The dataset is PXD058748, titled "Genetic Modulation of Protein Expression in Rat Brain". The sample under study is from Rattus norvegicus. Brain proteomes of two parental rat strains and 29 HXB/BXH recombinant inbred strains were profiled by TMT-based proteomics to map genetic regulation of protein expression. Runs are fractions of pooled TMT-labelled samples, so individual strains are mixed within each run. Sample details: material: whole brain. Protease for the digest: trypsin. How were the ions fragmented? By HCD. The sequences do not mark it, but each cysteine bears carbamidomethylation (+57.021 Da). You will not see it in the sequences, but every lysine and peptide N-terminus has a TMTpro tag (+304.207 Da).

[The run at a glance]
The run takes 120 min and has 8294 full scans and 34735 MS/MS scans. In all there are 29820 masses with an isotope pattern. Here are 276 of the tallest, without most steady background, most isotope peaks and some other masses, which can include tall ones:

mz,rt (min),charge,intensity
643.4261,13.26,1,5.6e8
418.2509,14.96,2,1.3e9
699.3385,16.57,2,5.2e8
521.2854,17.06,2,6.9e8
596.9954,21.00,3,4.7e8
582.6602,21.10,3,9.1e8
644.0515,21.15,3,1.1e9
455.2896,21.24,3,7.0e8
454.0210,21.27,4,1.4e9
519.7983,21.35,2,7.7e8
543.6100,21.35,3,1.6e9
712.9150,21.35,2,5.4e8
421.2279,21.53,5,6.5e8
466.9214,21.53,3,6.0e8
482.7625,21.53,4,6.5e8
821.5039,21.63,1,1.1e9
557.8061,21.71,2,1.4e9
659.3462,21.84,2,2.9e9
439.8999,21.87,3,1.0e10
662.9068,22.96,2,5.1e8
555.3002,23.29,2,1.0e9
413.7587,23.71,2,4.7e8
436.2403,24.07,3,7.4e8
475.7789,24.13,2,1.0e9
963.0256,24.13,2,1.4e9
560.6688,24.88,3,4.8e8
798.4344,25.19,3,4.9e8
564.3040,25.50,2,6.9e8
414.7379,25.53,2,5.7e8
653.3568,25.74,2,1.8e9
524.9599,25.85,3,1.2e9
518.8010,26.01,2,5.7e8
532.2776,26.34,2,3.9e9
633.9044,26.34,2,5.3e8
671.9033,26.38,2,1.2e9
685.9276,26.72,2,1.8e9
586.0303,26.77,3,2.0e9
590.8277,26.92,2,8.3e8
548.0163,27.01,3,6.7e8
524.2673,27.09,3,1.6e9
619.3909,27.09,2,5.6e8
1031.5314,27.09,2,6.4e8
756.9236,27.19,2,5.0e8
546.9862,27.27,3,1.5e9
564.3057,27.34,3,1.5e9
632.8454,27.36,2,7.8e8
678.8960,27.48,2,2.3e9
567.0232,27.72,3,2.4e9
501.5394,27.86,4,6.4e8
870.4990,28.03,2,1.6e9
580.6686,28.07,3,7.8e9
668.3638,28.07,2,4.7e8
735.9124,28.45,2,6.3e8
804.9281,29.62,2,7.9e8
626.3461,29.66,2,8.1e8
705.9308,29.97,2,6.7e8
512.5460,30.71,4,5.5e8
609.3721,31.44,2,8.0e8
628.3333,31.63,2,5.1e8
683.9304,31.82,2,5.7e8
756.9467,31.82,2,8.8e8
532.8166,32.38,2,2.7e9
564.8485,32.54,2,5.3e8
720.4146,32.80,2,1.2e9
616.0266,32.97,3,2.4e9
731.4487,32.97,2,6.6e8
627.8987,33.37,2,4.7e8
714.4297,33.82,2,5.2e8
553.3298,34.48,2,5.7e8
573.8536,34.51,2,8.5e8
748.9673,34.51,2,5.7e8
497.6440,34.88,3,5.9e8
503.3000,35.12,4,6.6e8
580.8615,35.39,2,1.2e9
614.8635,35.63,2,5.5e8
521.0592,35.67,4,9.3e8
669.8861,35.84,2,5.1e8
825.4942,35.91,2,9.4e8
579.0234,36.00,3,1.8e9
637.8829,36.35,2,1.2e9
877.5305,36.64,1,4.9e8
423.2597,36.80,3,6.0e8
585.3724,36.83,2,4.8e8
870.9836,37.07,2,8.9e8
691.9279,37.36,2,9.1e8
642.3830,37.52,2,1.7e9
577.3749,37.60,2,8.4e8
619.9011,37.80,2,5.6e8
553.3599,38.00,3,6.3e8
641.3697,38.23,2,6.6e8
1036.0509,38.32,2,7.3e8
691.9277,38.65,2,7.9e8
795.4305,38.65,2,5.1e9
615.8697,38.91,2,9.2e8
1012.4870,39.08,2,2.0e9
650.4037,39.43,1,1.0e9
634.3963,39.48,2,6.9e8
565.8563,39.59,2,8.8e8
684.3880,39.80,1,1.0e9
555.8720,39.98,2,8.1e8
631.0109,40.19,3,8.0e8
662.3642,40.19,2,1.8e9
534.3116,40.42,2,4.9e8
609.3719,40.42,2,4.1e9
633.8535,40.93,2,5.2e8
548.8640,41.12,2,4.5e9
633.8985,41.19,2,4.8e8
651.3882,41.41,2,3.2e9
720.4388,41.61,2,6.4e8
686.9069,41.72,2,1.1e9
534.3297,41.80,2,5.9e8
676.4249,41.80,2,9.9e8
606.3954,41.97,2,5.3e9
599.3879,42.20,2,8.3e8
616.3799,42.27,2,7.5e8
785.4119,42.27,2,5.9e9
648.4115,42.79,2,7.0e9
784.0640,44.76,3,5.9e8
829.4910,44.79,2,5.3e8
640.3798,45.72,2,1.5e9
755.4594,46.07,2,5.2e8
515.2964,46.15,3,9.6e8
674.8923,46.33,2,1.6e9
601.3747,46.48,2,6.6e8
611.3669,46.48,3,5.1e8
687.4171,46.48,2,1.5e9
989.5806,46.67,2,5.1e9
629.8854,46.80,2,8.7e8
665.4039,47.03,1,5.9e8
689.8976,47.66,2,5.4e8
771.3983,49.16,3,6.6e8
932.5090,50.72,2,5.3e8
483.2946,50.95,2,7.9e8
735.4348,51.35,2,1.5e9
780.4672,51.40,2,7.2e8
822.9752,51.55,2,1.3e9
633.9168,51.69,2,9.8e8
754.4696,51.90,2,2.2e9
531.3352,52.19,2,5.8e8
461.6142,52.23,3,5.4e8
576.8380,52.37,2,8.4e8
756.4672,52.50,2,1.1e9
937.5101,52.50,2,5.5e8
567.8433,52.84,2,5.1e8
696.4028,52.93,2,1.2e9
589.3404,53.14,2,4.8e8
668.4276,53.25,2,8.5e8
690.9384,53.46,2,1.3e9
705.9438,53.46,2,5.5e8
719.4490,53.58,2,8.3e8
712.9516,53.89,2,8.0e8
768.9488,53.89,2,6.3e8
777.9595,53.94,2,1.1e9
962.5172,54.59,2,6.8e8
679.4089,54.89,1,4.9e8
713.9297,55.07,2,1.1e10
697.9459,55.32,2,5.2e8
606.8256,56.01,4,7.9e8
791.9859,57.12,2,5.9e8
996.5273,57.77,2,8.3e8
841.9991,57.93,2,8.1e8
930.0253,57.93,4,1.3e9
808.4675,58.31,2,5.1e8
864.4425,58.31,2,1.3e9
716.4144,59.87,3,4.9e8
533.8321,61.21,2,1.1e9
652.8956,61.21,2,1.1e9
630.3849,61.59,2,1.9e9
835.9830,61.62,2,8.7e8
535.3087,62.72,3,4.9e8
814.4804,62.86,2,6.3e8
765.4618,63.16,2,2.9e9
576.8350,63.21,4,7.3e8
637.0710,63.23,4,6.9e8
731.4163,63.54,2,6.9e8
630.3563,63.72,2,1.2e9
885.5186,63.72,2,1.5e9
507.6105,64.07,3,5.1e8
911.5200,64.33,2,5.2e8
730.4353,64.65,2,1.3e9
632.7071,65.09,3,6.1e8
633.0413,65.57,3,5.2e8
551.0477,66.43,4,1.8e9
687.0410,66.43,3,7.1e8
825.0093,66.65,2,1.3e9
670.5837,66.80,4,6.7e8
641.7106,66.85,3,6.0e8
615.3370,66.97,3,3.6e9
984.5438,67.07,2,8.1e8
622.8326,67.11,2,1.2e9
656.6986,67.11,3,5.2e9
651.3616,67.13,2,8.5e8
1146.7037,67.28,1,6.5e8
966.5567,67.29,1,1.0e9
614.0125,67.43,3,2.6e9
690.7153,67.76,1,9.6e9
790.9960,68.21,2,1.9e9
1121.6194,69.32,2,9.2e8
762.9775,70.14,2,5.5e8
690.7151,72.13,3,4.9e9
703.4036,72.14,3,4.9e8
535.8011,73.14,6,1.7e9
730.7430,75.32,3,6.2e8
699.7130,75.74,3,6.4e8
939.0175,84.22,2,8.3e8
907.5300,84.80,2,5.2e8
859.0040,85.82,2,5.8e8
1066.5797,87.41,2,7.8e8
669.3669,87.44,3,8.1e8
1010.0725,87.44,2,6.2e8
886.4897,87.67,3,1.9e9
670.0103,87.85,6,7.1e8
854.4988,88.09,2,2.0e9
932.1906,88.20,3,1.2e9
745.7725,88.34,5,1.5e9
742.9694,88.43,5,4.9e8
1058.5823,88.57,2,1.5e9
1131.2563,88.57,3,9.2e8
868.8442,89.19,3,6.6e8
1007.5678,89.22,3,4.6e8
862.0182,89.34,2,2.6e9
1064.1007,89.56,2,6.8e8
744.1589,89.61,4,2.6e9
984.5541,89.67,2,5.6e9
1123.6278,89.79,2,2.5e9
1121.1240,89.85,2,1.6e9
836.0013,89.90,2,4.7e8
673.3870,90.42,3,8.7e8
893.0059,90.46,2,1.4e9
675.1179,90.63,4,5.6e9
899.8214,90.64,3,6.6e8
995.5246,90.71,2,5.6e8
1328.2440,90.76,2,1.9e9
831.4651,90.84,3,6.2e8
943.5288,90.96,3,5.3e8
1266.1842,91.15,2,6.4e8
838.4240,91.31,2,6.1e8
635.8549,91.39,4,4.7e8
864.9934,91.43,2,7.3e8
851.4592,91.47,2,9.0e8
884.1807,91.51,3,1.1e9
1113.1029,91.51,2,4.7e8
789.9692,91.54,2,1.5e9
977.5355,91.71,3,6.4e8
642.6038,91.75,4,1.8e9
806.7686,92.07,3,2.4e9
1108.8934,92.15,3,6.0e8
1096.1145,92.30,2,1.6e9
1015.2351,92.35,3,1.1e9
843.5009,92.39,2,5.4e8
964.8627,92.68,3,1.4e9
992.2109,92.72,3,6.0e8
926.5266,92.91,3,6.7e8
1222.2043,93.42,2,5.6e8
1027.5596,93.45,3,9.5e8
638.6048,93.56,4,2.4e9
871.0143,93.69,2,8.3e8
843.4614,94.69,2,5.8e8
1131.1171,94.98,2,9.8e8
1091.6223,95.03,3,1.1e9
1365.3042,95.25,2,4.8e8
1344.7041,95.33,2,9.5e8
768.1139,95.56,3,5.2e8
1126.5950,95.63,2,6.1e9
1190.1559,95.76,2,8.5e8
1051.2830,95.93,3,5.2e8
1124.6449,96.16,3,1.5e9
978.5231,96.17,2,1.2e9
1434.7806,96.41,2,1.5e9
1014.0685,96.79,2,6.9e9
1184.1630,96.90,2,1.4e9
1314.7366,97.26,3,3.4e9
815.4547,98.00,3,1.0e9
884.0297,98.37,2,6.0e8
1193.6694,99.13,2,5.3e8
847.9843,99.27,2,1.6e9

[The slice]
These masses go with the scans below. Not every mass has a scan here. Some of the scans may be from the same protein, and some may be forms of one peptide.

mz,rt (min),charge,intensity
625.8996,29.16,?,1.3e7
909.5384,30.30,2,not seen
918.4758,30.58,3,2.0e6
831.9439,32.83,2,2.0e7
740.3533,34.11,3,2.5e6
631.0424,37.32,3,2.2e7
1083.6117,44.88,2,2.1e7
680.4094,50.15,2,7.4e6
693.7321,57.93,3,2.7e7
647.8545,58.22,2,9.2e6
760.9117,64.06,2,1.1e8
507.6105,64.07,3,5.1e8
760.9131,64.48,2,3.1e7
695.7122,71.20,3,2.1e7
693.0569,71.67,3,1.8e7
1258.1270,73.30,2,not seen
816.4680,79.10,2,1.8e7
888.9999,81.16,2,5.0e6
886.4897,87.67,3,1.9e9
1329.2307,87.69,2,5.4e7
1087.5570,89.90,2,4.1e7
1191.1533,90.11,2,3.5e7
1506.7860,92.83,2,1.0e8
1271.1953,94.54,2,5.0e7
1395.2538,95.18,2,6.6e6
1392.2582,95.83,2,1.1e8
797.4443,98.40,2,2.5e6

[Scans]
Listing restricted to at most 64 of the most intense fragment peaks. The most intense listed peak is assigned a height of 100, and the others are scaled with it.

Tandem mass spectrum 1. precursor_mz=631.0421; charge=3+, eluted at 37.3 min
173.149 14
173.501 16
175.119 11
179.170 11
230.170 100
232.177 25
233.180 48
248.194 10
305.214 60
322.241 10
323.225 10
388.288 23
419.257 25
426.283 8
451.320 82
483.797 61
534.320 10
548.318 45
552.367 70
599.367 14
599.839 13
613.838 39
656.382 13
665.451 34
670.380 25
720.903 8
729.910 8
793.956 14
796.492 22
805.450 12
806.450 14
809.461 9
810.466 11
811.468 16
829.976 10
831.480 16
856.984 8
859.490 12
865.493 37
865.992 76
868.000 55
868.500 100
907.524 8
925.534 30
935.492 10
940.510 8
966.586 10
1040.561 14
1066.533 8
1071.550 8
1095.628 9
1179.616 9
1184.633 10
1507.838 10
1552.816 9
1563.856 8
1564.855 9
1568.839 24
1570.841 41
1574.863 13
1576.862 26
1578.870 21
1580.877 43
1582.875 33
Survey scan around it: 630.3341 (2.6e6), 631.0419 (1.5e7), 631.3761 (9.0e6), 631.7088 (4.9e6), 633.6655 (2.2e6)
Assigned peaks: 451.320: y1 +K | 552.367: y2 +T | 665.451: y3 +L | 796.492: y4 +M | 925.534: y5 +E | 1040.561: y6 +D | 419.257: b1 +N | 426.283: b2^2 +K | 966.586: b3 +D | 483.797: b3^2 | 1095.628: b4 +E | 548.318: b4^2 | 613.838: b5^2 +M | 670.380: b6^2 +L | 720.903: b7^2 +T | 907.524: y5-H2O | 305.214: tag ion
Peptide candidates:
  NKDEMLTK: 0.99

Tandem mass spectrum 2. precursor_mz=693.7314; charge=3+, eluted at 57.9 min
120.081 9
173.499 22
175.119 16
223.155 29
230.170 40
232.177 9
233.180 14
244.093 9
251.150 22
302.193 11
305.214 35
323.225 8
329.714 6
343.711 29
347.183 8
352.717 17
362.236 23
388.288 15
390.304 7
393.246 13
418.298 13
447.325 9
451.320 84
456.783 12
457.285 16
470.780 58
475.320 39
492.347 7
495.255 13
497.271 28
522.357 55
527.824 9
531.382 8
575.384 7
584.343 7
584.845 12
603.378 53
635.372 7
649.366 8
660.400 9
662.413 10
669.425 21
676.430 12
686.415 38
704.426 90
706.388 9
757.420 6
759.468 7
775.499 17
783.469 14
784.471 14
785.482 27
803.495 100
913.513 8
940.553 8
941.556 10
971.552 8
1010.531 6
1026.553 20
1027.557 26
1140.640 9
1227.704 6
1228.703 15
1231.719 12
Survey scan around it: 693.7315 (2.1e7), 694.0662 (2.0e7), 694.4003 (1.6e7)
Assigned peaks: 451.320: y1 +K | 522.357: y2 +A | 669.425: y3 +F | 783.469: y4 +N | 1026.553: y6 +NE | 362.236: b1 +G | 475.320: b2 +L | 603.378: b3 +Q | 704.426: b4 +T | 803.495: b5 +V | 940.553: b6 +H | 470.780: b6^2 | 584.343: b8^2 +IN | 686.415: b4-H2O | 785.482: b5-H2O | 447.325: a2 | 575.384: a3 | 676.430: a4 | 775.499: a5 | 223.155: internal HI-CO | 244.093: internal NE | 251.150: internal HI | 120.081: F immonium | 305.214: tag ion | 941.556: b6+i | 1027.557: y6+i
Peptide candidates:
  GLQTVHINENFAK: 0.99

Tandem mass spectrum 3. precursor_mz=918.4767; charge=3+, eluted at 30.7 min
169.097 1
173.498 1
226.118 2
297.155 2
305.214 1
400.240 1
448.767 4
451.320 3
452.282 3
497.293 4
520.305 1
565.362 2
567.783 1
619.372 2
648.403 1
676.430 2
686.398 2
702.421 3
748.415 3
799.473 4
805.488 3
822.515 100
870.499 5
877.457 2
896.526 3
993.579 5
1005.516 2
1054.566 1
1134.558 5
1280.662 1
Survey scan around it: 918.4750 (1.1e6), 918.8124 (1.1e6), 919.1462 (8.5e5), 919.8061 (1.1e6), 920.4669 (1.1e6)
Assigned peaks: 451.320: y1 +K | 565.362: y2 +N | 702.421: y3 +H | 799.473: y4 +P | 400.240: y4^2 | 896.526: y5 +P | 448.767: y5^2 | 993.579: y6 +P | 497.293: y6^2 | 520.305: b3 +GAS | 619.372: b4 +V | 748.415: b5 +E | 877.457: b6 +E | 1005.516: b7 +Q | 1134.558: b8 +E | 226.118: internal PAG | 297.155: internal PAGA | 305.214: tag ion
Peptide candidates:
  GASVEEQEPAGAVCAPPPHNK: 0.99

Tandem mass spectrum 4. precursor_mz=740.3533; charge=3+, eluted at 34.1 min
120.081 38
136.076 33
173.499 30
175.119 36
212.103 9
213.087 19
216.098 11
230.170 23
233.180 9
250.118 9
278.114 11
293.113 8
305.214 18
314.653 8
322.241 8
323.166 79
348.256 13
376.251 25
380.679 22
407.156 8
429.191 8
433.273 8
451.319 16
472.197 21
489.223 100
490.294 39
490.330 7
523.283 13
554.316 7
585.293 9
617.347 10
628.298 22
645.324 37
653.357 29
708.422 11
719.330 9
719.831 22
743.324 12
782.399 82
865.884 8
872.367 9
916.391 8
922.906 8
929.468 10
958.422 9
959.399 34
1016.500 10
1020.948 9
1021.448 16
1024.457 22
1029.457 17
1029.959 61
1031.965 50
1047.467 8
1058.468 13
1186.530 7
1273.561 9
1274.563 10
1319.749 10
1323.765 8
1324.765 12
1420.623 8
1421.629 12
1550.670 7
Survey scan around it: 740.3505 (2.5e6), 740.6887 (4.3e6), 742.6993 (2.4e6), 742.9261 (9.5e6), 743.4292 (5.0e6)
Assigned peaks: 175.119: y1 +R | 489.223: y4 +PGC | 645.324: y5 +R | 323.166: y5^2 | 380.679: y6^2 +D | 719.330: y12^2 | 376.251: b1 +A | 490.294: b2 +N | 653.357: b3 +Y | 782.399: b4 +E | 929.468: b5 +F | 1016.500: b6 +S | 472.197: y4-NH3 | 628.298: y5-NH3 | 314.653: y5-NH3^2 | 743.324: y6-NH3 | 872.367: y7-NH3 | 958.422: y8-H2O | 959.399: y8-NH3 | 1058.468: y9-NH3 | 1186.530: y10-NH3 | 1273.561: y11-NH3 | 1420.623: y12-NH3 | 348.256: a1 | 216.098: internal SQ | 250.118: internal NY-CO | 278.114: internal NY | 293.113: internal YE | 407.156: internal NYE | 120.081: F immonium | 136.076: Y immonium | 305.214: tag ion | 1274.563: y11-NH3+i | 1421.629: y12-NH3+i
Peptide candidates:
  ANYEFSQVSEDRPGCR: 0.99

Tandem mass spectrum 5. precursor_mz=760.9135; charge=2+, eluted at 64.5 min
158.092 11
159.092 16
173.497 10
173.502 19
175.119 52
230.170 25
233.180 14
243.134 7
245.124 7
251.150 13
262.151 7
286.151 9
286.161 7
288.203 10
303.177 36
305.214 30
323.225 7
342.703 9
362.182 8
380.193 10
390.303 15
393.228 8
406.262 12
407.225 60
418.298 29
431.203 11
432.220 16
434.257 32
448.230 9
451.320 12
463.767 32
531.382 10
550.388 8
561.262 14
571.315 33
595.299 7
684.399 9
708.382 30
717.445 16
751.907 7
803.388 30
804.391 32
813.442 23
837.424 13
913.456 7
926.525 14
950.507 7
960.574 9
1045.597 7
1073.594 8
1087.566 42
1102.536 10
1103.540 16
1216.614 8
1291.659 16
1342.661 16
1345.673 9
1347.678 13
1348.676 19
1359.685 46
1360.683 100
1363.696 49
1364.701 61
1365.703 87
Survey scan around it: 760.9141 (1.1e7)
Assigned peaks: 175.119: y1 +R | 262.151: y2 +S | 448.230: y3 +W | 595.299: y4 +F | 708.382: y5 +L | 837.424: y6 +E | 950.507: y7 +L | 1087.566: y8 +H | 434.257: b1 +E | 571.315: b2 +H | 684.399: b3 +L | 813.442: b4 +E | 407.225: b4^2 | 926.525: b5 +L | 463.767: b5^2 | 1073.594: b6 +F | 158.092: y1-NH3 | 245.124: y2-NH3 | 431.203: y3-NH3 | 406.262: a1 | 1045.597: a6 | 751.907: p-H2O^2 | 362.182: internal HLE-H2O | 380.193: internal HLE | 159.092: W immonium | 305.214: tag ion
Peptide candidates:
  EHLELFWSR: 0.99

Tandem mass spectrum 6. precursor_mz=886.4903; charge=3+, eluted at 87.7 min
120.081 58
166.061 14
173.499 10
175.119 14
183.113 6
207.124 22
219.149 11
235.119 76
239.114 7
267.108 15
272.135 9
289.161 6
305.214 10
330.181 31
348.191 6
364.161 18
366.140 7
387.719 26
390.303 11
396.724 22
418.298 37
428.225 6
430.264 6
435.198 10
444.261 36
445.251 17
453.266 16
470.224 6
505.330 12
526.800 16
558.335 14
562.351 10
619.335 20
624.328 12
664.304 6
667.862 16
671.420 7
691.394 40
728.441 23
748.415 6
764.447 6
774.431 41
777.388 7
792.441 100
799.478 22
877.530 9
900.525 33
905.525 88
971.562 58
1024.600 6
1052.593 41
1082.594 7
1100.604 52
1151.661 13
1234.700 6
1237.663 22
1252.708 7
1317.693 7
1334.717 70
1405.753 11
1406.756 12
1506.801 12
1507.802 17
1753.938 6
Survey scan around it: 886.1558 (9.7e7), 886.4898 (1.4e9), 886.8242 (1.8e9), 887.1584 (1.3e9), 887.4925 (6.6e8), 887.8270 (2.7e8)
Assigned peaks: 175.119: y1 +R | 289.161: y2 +N | 445.251: y4 +GV | 558.335: y5 +I | 671.420: y6 +I | 728.441: y7 +G | 799.478: y8 +A | 900.525: y9 +T | 971.562: y10 +A | 1100.604: y11 +E | 1237.663: y12 +H | 619.335: y12^2 | 1334.717: y13 +P | 667.862: y13^2 | 1405.753: y14 +A | 1506.801: y15 +T | 418.298: b1 +I | 505.330: b2 +S | 562.351: b3 +G | 691.394: b4 +E | 792.441: b5 +T | 905.525: b6 +I | 1052.593: b7 +F | 1151.661: b8 +V | 1252.708: b9 +T | 272.135: y2-NH3 | 428.225: y4-NH3 | 1082.594: y11-H2O | 1317.693: y13-NH3 | 774.431: b5-H2O | 1234.700: b9-H2O | 390.303: a1 | 764.447: a5 | 877.530: a6 | 1024.600: a7 | 207.124: internal PH-CO | 235.119: internal PH | 239.114: internal HE-CO | 267.108: internal HE | 330.181: internal FVT-H2O | 348.191: internal FVT | 364.161: internal PHE | 435.198: internal APHE | 120.081: F immonium | 305.214: tag ion | 1406.756: y14+i | 1507.802: y15+i
Peptide candidates:
  ISGETIFVTAPHEATAGIIGVNR: 0.99

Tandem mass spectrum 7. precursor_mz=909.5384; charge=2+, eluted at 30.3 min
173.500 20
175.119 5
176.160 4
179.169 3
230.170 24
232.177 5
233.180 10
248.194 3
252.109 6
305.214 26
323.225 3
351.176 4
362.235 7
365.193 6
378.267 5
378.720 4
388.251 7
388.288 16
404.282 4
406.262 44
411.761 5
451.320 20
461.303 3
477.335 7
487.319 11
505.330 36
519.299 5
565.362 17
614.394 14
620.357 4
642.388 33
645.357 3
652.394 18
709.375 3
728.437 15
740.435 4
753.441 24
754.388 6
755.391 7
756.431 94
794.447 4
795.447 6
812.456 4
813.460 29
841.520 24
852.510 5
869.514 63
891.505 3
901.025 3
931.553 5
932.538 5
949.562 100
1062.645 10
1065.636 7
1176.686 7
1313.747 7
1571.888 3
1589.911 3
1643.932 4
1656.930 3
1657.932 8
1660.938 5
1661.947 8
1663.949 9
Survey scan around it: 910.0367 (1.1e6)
Assigned peaks: 451.320: y1 +K | 565.362: y2 +N | 652.394: y3 +S | 753.441: y4 +T | 852.510: y5 +V | 949.562: y6 +P | 1062.645: y7 +I | 1176.686: y8 +N | 1313.747: y9 +H | 406.262: b1 +T | 505.330: b2 +V | 642.388: b3 +H | 756.431: b4 +N | 869.514: b5 +I | 1065.636: b7 +PV | 931.553: y6-H2O | 932.538: y6-NH3 | 487.319: b2-H2O | 378.267: a1 | 477.335: a2 | 614.394: a3 | 728.437: a4 | 841.520: a5 | 901.025: p-NH3^2 | 252.109: internal HN | 351.176: internal VHN | 365.193: internal HNI | 305.214: tag ion
Peptide candidates:
  TVHNIPVTSNK: 0.99

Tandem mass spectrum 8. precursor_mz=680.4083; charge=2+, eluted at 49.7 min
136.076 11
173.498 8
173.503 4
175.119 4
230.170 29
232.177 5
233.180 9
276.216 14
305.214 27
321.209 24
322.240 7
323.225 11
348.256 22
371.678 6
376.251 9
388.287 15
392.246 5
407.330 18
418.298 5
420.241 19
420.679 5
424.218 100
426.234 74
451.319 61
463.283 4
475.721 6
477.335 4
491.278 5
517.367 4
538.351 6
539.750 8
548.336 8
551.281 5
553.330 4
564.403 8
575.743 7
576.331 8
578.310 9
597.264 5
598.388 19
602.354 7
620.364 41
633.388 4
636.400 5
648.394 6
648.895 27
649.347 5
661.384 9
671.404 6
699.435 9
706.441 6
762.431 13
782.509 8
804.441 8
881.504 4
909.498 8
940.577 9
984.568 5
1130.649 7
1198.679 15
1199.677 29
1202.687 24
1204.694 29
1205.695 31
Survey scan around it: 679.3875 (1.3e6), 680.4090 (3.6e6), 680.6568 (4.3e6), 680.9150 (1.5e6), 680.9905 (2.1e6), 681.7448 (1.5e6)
Assigned peaks: 451.319: y1 +K | 598.388: y2 +F | 782.509: y4 +AL | 984.568: y6 +SD | 376.251: b1 +A | 463.283: b2 +S | 578.310: b3 +D | 649.347: b4 +A | 762.431: b5 +L | 909.498: b6 +F | 348.256: a1 | 881.504: a6 | 671.404: p-H2O^2 | 305.214: tag ion
Peptide candidates:
  ASDALFK: 0.99

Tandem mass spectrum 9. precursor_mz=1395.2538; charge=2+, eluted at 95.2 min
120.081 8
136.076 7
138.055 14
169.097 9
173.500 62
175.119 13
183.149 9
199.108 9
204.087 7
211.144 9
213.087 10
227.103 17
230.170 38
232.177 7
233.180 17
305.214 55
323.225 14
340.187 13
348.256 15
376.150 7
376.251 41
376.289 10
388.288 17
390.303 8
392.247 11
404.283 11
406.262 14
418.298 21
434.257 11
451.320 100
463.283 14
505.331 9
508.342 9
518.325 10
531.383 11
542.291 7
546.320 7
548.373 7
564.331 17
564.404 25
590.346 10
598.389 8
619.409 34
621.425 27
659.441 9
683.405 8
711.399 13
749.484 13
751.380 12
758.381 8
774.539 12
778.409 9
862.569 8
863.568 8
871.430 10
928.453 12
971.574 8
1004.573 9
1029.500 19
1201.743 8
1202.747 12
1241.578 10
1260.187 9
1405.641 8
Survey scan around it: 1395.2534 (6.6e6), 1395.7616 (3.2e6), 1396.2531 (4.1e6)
Assigned peaks: 451.320: y1 +K | 564.404: y2 +L | 621.425: y3 +G | 749.484: y4 +Q | 862.569: y5 +L | 1201.743: y8 +PEI | 376.251: b1 +A | 463.283: b2 +S | 564.331: b3 +T | 711.399: b4 +F | 871.430: b5 +C | 928.453: b6 +G | 1029.500: b7 +T | 1241.578: b9 +PD | 546.320: b3-H2O | 348.256: a1 | 683.405: a4 | 340.187: internal PEI | 376.150: internal PDY | 120.081: F immonium | 136.076: Y immonium | 305.214: tag ion | 863.568: y5+i | 1202.747: y8+i
Peptide candidates:
  ASTFCGTPDYIAPEILQGLK: 0.99

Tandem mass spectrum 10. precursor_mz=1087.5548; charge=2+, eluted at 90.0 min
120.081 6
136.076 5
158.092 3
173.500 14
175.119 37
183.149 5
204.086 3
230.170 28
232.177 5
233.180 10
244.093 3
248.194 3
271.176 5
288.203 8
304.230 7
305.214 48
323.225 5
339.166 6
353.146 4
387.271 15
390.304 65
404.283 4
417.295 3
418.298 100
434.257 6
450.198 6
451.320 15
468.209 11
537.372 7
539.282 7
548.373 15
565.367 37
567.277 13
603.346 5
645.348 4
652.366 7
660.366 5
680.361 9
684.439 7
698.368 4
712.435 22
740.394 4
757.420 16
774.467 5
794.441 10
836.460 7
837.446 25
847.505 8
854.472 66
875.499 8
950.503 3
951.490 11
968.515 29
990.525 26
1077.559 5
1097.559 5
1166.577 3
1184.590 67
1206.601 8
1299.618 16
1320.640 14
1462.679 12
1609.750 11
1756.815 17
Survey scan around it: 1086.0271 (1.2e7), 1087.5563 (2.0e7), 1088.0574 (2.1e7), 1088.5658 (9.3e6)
Assigned peaks: 175.119: y1 +R | 288.203: y2 +L | 387.271: y3 +V | 603.346: y5 +SE | 660.366: y6 +G | 757.420: y7 +P | 854.472: y8 +P | 968.515: y9 +N | 1097.559: y10 +E | 1184.590: y11 +S | 1299.618: y12 +D | 1462.679: y13 +Y | 1609.750: y14 +F | 1756.815: y15 +F | 418.298: b1 +I | 565.367: b2 +F | 712.435: b3 +F | 875.499: b4 +Y | 990.525: b5 +D | 1077.559: b6 +S | 1206.601: b7 +E | 1320.640: b8 +N | 158.092: y1-NH3 | 271.176: y2-NH3 | 740.394: y7-NH3 | 836.460: y8-H2O | 837.446: y8-NH3 | 950.503: y9-H2O | 951.490: y9-NH3 | 1166.577: y11-H2O | 390.304: a1 | 537.372: a2 | 684.439: a3 | 847.505: a4 | 244.093: internal EN | 339.166: internal PPGS | 468.209: internal PPGSE | 567.277: internal PPGSEV | 120.081: F immonium | 136.076: Y immonium | 305.214: tag ion
Peptide candidates:
  IFFYDSENPPGSEVLR: 0.99

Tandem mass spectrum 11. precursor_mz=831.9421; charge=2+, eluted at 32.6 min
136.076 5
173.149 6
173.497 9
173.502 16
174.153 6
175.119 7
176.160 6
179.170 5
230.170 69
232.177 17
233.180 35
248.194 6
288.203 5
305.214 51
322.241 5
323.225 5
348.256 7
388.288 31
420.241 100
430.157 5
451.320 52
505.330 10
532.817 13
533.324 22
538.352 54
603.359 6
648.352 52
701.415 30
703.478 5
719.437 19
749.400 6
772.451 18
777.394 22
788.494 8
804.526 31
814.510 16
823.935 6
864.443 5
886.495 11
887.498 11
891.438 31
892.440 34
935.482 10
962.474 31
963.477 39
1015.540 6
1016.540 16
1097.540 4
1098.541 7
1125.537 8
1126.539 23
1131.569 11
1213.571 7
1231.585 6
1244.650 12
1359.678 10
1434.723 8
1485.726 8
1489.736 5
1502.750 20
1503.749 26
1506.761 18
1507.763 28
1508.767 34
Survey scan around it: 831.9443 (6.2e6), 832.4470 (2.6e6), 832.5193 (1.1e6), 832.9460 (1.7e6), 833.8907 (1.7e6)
Assigned peaks: 451.320: y1 +K | 538.352: y2 +S | 701.415: y3 +Y | 772.451: y4 +A | 886.495: y5 +N | 1015.540: y6 +E | 420.241: b1 +D | 533.324: b2 +I | 648.352: b3 +D | 777.394: b4 +E | 891.438: b5 +N | 962.474: b6 +A | 1125.537: b7 +Y | 505.330: a2 | 749.400: a4 | 1097.540: a7 | 430.157: internal DENA | 136.076: Y immonium | 305.214: tag ion | 887.498: y5+i | 892.440: b5+i
Peptide candidates:
  DIDENAYSK: 0.99

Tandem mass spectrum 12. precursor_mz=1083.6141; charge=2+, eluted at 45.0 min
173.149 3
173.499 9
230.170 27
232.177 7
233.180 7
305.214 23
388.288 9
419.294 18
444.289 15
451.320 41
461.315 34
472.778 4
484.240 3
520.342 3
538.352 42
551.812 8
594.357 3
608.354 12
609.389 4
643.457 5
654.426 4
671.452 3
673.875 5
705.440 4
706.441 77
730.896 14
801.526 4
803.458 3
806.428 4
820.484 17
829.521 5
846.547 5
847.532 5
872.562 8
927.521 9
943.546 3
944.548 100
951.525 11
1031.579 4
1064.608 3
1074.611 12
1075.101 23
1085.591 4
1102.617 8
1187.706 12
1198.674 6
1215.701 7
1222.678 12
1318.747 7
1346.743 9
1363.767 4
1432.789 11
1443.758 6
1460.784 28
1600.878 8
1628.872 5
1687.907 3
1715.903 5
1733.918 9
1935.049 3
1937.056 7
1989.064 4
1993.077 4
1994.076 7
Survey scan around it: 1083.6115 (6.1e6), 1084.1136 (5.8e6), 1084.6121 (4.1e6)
Assigned peaks: 451.320: y1 +K | 538.352: y2 +S | 609.389: y3 +A | 706.441: y4 +P | 820.484: y5 +N | 951.525: y6 +M | 1064.608: y7 +I | 1222.678: y9 +SA | 461.315: b1 +R | 671.452: b3 +PI | 829.521: b5 +SA | 944.548: b6 +D | 1031.579: b7 +S | 1102.617: b8 +A | 551.812: b8^2 | 1215.701: b9 +I | 608.354: b9^2 | 1346.743: b10 +M | 673.875: b10^2 | 1460.784: b11 +N | 730.896: b11^2 | 1628.872: b13 +PA | 1715.903: b14 +S | 520.342: y2-H2O | 803.458: y5-NH3 | 1687.907: y14-H2O | 654.426: b3-NH3 | 927.521: b6-NH3 | 1085.591: b8-NH3 | 1198.674: b9-NH3 | 1443.758: b11-NH3 | 806.428: b13-NH3^2 | 643.457: a3 | 801.526: a5 | 1187.706: a9 | 1318.747: a10 | 1432.789: a11 | 1600.878: a13 | 1074.611: p-H2O^2 | 1075.101: p-NH3^2 | 484.240: internal PISAD | 305.214: tag ion
Peptide candidates:
  RPISADSAIMNPASK: 0.99

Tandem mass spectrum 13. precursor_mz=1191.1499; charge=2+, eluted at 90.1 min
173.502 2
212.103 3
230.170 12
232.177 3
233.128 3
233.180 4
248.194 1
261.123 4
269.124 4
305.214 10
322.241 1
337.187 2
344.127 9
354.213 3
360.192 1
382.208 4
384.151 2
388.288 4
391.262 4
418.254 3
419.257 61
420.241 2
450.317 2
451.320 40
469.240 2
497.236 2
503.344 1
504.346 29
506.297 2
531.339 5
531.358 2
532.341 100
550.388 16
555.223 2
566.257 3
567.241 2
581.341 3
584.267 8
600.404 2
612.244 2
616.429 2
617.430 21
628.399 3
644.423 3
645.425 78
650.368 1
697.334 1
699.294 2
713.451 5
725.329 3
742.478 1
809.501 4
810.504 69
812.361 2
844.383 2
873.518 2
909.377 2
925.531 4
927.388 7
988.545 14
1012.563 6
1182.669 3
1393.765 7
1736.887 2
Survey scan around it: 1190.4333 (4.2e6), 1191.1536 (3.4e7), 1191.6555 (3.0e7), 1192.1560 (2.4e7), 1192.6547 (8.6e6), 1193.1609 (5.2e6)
Assigned peaks: 451.320: y1 +K | 550.388: y2 +V | 713.451: y3 +Y | 810.504: y4 +P | 925.531: y5 +D | 1012.563: y6 +S | 1182.669: y8 +GL | 1393.765: y10 +PN | 1736.887: y13 +PMD | 419.257: b1 +N | 532.341: b2 +L | 645.425: b3 +I | 742.478: b4 +P | 873.518: b5 +M | 988.545: b6 +D | 628.399: b3-NH3 | 391.262: a1 | 504.346: a2 | 617.430: a3 | 212.103: internal PN | 233.128: internal PY-CO | 261.123: internal PY | 269.124: internal PNG | 344.127: internal PMD | 360.192: internal PYV | 382.208: internal PNGL | 384.151: internal DPNG | 469.240: internal PNGLS | 555.223: internal PMDPN | 584.267: internal PNGLSD | 612.244: internal PMDPNG | 305.214: tag ion
Peptide candidates:
  NLIPMDPNGLSDPYVK: 0.99

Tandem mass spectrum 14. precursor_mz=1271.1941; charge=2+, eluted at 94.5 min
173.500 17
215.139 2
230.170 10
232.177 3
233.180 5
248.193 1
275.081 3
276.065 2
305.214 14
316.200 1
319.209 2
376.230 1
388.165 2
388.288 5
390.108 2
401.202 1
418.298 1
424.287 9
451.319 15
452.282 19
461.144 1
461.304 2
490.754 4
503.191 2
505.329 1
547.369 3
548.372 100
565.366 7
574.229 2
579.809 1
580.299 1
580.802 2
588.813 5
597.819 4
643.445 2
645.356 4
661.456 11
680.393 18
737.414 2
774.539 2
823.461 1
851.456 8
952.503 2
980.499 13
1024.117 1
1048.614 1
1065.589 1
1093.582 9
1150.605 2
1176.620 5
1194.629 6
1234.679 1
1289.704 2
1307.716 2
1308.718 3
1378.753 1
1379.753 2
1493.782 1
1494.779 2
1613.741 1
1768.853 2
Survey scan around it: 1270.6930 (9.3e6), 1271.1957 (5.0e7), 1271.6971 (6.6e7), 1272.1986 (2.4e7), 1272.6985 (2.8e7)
Assigned peaks: 451.319: y1 +K | 548.372: y2 +P | 661.456: y3 +L | 774.539: y4 +L | 1048.614: y6 +CN | 1234.679: y8 +AD | 452.282: b1 +F | 565.366: b2 +L | 680.393: b3 +D | 737.414: b4 +G | 851.456: b5 +N | 980.499: b6 +E | 1093.582: b7 +L | 1194.629: b8 +T | 1307.716: b9 +L | 1378.753: b10 +A | 1493.782: b11 +D | 643.445: y3-H2O | 1176.620: b8-H2O | 1289.704: b9-H2O | 424.287: a1 | 823.461: a5 | 952.503: a6 | 1065.589: a7 | 215.139: internal LT | 275.081: internal CN | 276.065: internal DC | 388.165: internal CNL | 390.108: internal DCN | 401.202: internal TLAD | 461.144: internal ADCN | 503.191: internal DCNL | 305.214: tag ion | 1308.718: b9+i | 1494.779: b11+i
Peptide candidates:
  FLDGNELTLADCNLLPK: 0.99

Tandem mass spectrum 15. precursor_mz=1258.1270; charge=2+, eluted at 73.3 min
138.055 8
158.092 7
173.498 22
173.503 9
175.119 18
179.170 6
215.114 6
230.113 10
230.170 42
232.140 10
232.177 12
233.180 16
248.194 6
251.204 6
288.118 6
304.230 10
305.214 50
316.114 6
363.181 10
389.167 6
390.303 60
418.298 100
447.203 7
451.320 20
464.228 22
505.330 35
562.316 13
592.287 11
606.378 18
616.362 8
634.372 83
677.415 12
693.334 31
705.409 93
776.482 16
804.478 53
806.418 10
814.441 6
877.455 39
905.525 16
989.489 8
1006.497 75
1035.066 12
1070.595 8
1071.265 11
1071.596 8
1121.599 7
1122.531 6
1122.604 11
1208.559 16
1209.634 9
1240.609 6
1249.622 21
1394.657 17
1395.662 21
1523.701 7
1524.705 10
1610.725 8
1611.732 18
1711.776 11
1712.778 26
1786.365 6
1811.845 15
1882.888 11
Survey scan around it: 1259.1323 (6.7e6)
Assigned peaks: 175.119: y1 +R | 232.140: y2 +G | 363.181: y3 +M | 464.228: y4 +T | 592.287: y5 +Q | 693.334: y6 +T | 806.418: y7 +I | 877.455: y8 +A | 1006.497: y9 +E | 1208.559: y11 +SD | 1394.657: y13 +SV | 1523.701: y14 +E | 1610.725: y15 +S | 1711.776: y16 +T | 418.298: b1 +L | 505.330: b2 +S | 634.372: b3 +E | 705.409: b4 +A | 804.478: b5 +V | 905.525: b6 +T | 1121.599: b8 +SE | 158.092: y1-NH3 | 215.114: y2-NH3 | 447.203: y4-NH3 | 616.362: b3-H2O | 390.303: a1 | 606.378: a3 | 677.415: a4 | 776.482: a5 | 1249.622: p-NH3^2 | 230.113: internal TQ | 288.118: internal SEA | 316.114: internal DEA | 389.167: internal SVSD | 305.214: tag ion | 1395.662: y13+i | 1524.705: y14+i
Peptide candidates:
  LSEAVTSESVSDEAITQTMGR: 0.99

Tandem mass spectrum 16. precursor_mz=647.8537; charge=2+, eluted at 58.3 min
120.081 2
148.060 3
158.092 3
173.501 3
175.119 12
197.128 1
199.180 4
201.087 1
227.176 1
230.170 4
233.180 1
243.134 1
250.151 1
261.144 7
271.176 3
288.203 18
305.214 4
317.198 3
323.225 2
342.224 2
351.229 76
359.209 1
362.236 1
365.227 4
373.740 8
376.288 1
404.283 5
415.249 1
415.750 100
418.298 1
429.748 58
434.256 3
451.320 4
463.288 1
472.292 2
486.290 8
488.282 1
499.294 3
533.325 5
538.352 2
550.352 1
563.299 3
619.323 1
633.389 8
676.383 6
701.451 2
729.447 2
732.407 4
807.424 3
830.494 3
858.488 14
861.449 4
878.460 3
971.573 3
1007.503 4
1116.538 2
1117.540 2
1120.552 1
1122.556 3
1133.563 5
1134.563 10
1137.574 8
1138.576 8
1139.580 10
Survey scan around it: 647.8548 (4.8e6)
Assigned peaks: 175.119: y1 +R | 288.203: y2 +L | 488.282: y4 +AE | 619.323: y5 +M | 732.407: y6 +L | 861.449: y7 +E | 434.256: b1 +E | 563.299: b2 +E | 676.383: b3 +L | 807.424: b4 +M | 878.460: b5 +A | 1007.503: b6 +E | 158.092: y1-NH3 | 271.176: y2-NH3 | 305.214: tag ion
Peptide candidates:
  EELMAELR: 0.90

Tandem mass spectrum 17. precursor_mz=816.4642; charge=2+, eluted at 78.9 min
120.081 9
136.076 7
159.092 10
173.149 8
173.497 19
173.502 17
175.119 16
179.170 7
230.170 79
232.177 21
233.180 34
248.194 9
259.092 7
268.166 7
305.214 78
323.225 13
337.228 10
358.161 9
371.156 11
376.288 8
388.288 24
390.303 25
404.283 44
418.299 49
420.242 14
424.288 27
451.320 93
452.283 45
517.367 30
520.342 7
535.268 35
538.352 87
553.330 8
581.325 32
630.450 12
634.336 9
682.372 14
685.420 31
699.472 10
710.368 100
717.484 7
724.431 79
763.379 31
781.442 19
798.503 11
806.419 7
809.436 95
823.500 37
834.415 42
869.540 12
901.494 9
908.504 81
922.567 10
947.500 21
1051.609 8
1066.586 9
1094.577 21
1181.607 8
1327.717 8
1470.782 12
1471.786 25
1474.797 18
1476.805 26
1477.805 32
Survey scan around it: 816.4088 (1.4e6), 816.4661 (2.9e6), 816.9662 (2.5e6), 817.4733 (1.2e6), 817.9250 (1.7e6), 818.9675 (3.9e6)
Assigned peaks: 451.320: y1 +K | 538.352: y2 +S | 724.431: y3 +W | 823.500: y4 +V | 922.567: y5 +V | 1051.609: y6 +E | 452.283: b1 +F | 581.325: b2 +E | 710.368: b3 +E | 809.436: b4 +V | 908.504: b5 +V | 1094.577: b6 +W | 1181.607: b7 +S | 520.342: y2-H2O | 424.288: a1 | 553.330: a2 | 682.372: a3 | 781.442: a4 | 1066.586: a6 | 259.092: internal EE | 358.161: internal EEV | 120.081: F immonium | 159.092: W immonium | 305.214: tag ion
Peptide candidates:
  FEEVVWSK: 0.99

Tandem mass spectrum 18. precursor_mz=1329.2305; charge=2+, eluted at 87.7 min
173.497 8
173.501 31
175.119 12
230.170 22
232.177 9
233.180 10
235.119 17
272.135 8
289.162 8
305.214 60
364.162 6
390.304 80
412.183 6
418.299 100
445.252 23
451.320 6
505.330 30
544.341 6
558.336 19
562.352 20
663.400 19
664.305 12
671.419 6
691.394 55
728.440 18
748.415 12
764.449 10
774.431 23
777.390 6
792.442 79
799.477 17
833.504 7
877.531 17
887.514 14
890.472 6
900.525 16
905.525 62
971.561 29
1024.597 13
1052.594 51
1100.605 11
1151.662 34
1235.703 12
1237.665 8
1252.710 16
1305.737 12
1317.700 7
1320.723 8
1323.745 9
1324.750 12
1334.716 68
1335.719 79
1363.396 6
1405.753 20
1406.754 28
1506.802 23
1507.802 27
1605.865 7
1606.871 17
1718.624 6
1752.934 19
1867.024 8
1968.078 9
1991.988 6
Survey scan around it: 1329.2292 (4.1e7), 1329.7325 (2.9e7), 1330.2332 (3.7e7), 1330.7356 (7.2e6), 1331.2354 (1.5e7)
The same neutral mass as scan 6, at another charge and at about the same time. Recurring here: scan 6's y8, y9, y10, y11, y12, y13, y14 and y15.
Assigned peaks: 175.119: y1 +R | 289.162: y2 +N | 445.252: y4 +GV | 558.336: y5 +I | 671.419: y6 +I | 728.440: y7 +G | 799.477: y8 +A | 900.525: y9 +T | 971.561: y10 +A | 1100.605: y11 +E | 1237.665: y12 +H | 1334.716: y13 +P | 1405.753: y14 +A | 1506.802: y15 +T | 1605.865: y16 +V | 1752.934: y17 +F | 418.299: b1 +I | 505.330: b2 +S | 562.352: b3 +G | 691.394: b4 +E | 792.442: b5 +T | 905.525: b6 +I | 1052.594: b7 +F | 1151.662: b8 +V | 1252.710: b9 +T | 1323.745: b10 +A | 272.135: y2-NH3 | 1317.700: y13-NH3 | 544.341: b3-H2O | 774.431: b5-H2O | 887.514: b6-H2O | 1305.737: b10-H2O | 390.304: a1 | 663.400: a4 | 764.449: a5 | 877.531: a6 | 1024.597: a7 | 1320.723: p-NH3^2 | 235.119: internal PH | 364.162: internal PHE | 305.214: tag ion | 1324.750: b10+i | 1335.719: y13+i | 1406.754: y14+i | 1507.802: y15+i
Peptide candidates:
  ISGETIFVTAPHEATAGIIGVNR: 0.99

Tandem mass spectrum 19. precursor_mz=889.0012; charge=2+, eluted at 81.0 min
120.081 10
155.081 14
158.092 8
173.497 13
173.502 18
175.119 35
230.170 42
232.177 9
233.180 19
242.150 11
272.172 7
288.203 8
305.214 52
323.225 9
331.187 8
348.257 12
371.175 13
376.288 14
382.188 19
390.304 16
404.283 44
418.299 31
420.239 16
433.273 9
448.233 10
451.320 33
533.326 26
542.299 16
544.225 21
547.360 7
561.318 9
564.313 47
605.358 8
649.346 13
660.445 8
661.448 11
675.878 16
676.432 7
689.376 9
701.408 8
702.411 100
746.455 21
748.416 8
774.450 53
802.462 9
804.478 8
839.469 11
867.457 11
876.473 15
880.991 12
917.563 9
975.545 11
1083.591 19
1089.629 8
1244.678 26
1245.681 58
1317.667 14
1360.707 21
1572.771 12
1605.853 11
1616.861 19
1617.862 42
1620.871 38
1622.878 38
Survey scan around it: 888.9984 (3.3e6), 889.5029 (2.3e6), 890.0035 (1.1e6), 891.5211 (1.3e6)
Assigned peaks: 175.119: y1 +R | 288.203: y2 +L | 448.233: y3 +C | 561.318: y4 +L | 689.376: y5 +Q | 802.462: y6 +L | 1244.678: y10 | 418.299: b1 +L | 533.326: b2 +D | 748.416: b4 +SQ | 876.473: b5 +Q | 975.545: b6 +V | 158.092: y1-NH3 | 390.304: a1 | 305.214: tag ion
Peptide candidates:
  LDSQQVLQLCLR: 0.99

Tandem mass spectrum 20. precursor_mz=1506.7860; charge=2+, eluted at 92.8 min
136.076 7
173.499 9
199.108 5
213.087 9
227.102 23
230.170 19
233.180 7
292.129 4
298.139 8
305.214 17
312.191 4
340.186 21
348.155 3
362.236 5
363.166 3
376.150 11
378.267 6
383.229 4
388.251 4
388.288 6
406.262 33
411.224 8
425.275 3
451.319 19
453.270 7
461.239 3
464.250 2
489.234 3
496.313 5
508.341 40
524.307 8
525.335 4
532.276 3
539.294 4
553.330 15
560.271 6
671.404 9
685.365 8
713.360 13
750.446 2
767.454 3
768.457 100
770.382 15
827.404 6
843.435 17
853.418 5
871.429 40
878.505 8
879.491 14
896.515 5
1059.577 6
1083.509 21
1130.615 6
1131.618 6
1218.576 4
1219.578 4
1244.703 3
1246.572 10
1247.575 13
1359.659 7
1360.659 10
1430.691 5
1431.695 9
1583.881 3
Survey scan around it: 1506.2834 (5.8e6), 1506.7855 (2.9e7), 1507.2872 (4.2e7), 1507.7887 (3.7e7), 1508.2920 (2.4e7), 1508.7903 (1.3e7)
Assigned peaks: 451.319: y1 +K | 508.341: y2 +G | 671.404: y3 +Y | 768.457: y4 +P | 896.515: y5 +Q | 1059.577: y6 +Y | 1130.615: y7 +A | 406.262: b1 +T | 553.330: b2 +F | 713.360: b3 +C | 770.382: b4 +G | 871.429: b5 +T | 1083.509: b7 +PD | 1246.572: b8 +Y | 1359.659: b9 +I | 1430.691: b10 +A | 750.446: y4-H2O | 879.491: y5-NH3 | 853.418: b5-H2O | 378.267: a1 | 525.335: a2 | 685.365: a3 | 843.435: a5 | 1218.576: a8 | 199.108: internal TP | 213.087: internal PD | 227.102: internal PE | 292.129: internal YQ | 298.139: internal APE | 340.186: internal PEI | 363.166: internal AYQ | 376.150: internal PDY | 411.224: internal IAPE | 453.270: internal PEII | 489.234: internal PDYI | 524.307: internal PEIIA | 560.271: internal PDYIA | 136.076: Y immonium | 305.214: tag ion | 1131.618: y7+i | 1219.578: a8+i | 1247.575: b8+i | 1360.659: b9+i
Peptide candidates:
  TFCGTPDYIAPEIIAYQPYGK: 0.99

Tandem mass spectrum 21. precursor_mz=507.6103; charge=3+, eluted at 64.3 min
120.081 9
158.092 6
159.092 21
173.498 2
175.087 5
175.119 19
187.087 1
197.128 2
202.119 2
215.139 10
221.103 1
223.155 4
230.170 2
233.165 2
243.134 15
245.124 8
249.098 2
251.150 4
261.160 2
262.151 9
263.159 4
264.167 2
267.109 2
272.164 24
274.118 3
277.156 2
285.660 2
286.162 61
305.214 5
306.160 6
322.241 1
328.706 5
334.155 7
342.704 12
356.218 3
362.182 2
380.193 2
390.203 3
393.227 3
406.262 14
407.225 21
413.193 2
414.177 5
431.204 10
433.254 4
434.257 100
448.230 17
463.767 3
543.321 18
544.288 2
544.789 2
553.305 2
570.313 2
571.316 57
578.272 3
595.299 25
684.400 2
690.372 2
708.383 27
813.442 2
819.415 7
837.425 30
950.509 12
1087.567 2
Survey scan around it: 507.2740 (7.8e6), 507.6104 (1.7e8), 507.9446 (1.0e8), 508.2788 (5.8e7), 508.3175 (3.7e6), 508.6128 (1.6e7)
Same neutral mass as scan 5, in a different charge state and at about the same time. Shared peaks include that scan's y1, y2, y3, y4, y5, y6, y7 and y8.
Assigned peaks: 175.119: y1 +R | 262.151: y2 +S | 448.230: y3 +W | 595.299: y4 +F | 708.383: y5 +L | 837.425: y6 +E | 950.509: y7 +L | 1087.567: y8 +H | 544.288: y8^2 | 434.257: b1 +E | 571.316: b2 +H | 286.162: b2^2 | 684.400: b3 +L | 342.704: b3^2 | 813.442: b4 +E | 407.225: b4^2 | 463.767: b5^2 +L | 158.092: y1-NH3 | 245.124: y2-NH3 | 431.204: y3-NH3 | 578.272: y4-NH3 | 690.372: y5-H2O | 819.415: y6-H2O | 553.305: b2-H2O | 277.156: b2-H2O^2 | 406.262: a1 | 543.321: a2 | 215.139: internal LE-CO | 223.155: internal HL-CO | 233.165: internal LF-CO | 243.134: internal LE | 251.150: internal HL | 261.160: internal LF | 274.118: internal WS | 306.160: internal FW-CO | 334.155: internal FW | 356.218: internal LEL | 362.182: internal HLE-H2O | 380.193: internal HLE | 390.203: internal ELF | 120.081: F immonium | 159.092: W immonium | 305.214: tag ion | 544.789: y8^2+i
Peptide candidates:
  EHLELFWSR: 0.99

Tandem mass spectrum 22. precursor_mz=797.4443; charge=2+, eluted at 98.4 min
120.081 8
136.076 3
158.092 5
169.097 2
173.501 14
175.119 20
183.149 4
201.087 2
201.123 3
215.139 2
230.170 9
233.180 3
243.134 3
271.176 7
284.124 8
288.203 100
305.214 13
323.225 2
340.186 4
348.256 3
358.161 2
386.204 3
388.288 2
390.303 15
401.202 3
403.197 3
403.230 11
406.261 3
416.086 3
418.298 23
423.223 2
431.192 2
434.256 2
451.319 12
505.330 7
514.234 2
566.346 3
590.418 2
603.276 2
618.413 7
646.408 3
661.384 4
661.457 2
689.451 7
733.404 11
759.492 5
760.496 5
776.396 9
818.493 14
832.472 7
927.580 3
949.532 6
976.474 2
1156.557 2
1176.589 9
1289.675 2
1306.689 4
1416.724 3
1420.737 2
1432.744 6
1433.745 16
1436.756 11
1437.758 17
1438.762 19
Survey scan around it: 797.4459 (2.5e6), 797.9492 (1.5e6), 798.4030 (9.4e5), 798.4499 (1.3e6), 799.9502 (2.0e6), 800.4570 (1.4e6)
Assigned peaks: 175.119: y1 +R | 288.203: y2 +L | 403.230: y3 +D | 776.396: y6 +MLE | 976.474: y8 +AE | 1176.589: y10 +SL | 418.298: b1 +I | 505.330: b2 +S | 618.413: b3 +L | 689.451: b4 +A | 818.493: b5 +E | 949.532: b6 +M | 1306.689: b9 +LED | 158.092: y1-NH3 | 271.176: y2-NH3 | 386.204: y3-NH3 | 390.303: a1 | 590.418: a3 | 661.457: a4 | 201.087: internal AE | 201.123: internal SL | 215.139: internal LE-CO | 243.134: internal LE | 358.161: internal LED | 401.202: internal SLAE | 305.214: tag ion
Peptide candidates:
  ISLAEMLEDLR: 0.99

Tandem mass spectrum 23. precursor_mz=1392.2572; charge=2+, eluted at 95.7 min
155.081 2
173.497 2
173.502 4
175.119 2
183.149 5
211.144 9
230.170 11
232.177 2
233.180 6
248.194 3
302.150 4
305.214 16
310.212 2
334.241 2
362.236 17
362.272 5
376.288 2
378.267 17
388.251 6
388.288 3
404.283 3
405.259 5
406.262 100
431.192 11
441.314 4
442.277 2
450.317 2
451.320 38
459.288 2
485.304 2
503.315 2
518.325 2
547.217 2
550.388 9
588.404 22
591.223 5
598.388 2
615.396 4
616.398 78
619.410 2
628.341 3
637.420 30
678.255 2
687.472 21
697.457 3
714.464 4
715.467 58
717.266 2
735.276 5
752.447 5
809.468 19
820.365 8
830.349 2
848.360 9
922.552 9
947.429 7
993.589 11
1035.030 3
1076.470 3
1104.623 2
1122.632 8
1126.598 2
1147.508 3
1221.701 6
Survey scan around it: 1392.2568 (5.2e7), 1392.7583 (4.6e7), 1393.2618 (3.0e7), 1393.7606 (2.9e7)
Assigned peaks: 451.320: y1 +K | 550.388: y2 +V | 637.420: y3 +S | 752.447: y4 +D | 809.468: y5 +G | 922.552: y6 +L | 993.589: y7 +A | 1122.632: y8 +E | 1221.701: y9 +V | 1035.030: y17^2 | 406.262: b1 +T | 503.315: b2 +P | 616.398: b3 +L | 715.467: b4 +V | 619.410: y3-H2O | 1104.623: y8-H2O | 485.304: b2-H2O | 598.388: b3-H2O | 697.457: b4-H2O | 378.267: a1 | 588.404: a3 | 687.472: a4 | 155.081: internal PG | 183.149: internal PL-CO | 211.144: internal PL | 302.150: internal PGF | 310.212: internal PLV | 431.192: internal PGFE | 591.223: internal PGFEC | 678.255: internal PGFECS | 305.214: tag ion
Peptide candidates:
  TPLVPGFECSGIVEALGDSVK: 0.99

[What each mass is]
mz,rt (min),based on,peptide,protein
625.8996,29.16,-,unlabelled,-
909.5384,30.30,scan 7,TVHNIPVTSNK,Abr
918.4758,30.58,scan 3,GASVEEQEPAGAVCAPPPHNK,Abr
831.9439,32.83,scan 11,DIDENAYSK,Psmd2
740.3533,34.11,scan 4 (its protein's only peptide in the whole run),ANYEFSQVSEDRPGCR,Cd38 (rests on one peptide)
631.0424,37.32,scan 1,NKDEMLTK,Rcn1
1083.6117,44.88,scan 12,RPISADSAIMNPASK,Cltc
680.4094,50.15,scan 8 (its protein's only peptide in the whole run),ASDALFK,Bcap29 (rests on one peptide)
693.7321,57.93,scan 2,GLQTVHINENFAK,Snw1
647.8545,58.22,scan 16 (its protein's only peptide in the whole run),EELMAELR,Brcc3 (rests on one peptide)
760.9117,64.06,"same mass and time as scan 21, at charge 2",EHLELFWSR,Cltc
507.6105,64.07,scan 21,EHLELFWSR,Cltc
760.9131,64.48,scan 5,EHLELFWSR,Cltc
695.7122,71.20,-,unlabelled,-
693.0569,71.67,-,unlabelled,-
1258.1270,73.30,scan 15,LSEAVTSESVSDEAITQTMGR,Thnsl2
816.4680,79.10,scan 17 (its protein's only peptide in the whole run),FEEVVWSK,Nlgn2 (rests on one peptide)
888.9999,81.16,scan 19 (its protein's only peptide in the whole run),LDSQQVLQLCLR,Borcs5 (rests on one peptide)
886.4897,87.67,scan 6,ISGETIFVTAPHEATAGIIGVNR,Cltc
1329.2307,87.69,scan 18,ISGETIFVTAPHEATAGIIGVNR,Cltc
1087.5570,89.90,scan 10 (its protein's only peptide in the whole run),IFFYDSENPPGSEVLR,Pon1 (rests on one peptide)
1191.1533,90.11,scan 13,NLIPMDPNGLSDPYVK,Prkca (or a close relative)
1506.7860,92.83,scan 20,TFCGTPDYIAPEIIAYQPYGK,Prkca (or a close relative)
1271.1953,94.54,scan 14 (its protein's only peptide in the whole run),FLDGNELTLADCNLLPK,Clic1 (rests on one peptide)
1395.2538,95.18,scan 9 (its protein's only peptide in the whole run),ASTFCGTPDYIAPEILQGLK,Prkcd (rests on one peptide)
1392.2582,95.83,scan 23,TPLVPGFECSGIVEALGDSVK,Vat1l
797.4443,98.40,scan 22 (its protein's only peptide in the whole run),ISLAEMLEDLR,Nmd3 (rests on one peptide)

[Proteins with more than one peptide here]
- Scans 3 and 7: 2 peptides of Active breakpoint cluster region-related protein (Abr, A0A8I6A3Q6). These scans cover residues 91-111 and 810-820 of its 1185 residues.
- Scans 5, 6, 12, 18 and 21: 3 peptides of Clathrin heavy chain 1 (Cltc, P11442). These scans cover residues 64-78, 298-320 and 1334-1342 of its 1675 residues.
- Scans 13 and 20: 2 peptides of Protein kinase C alpha type (Prkca, P05696). These scans cover residues 182-197 and 497-517 of its 672 residues. Each could also come from a close relative.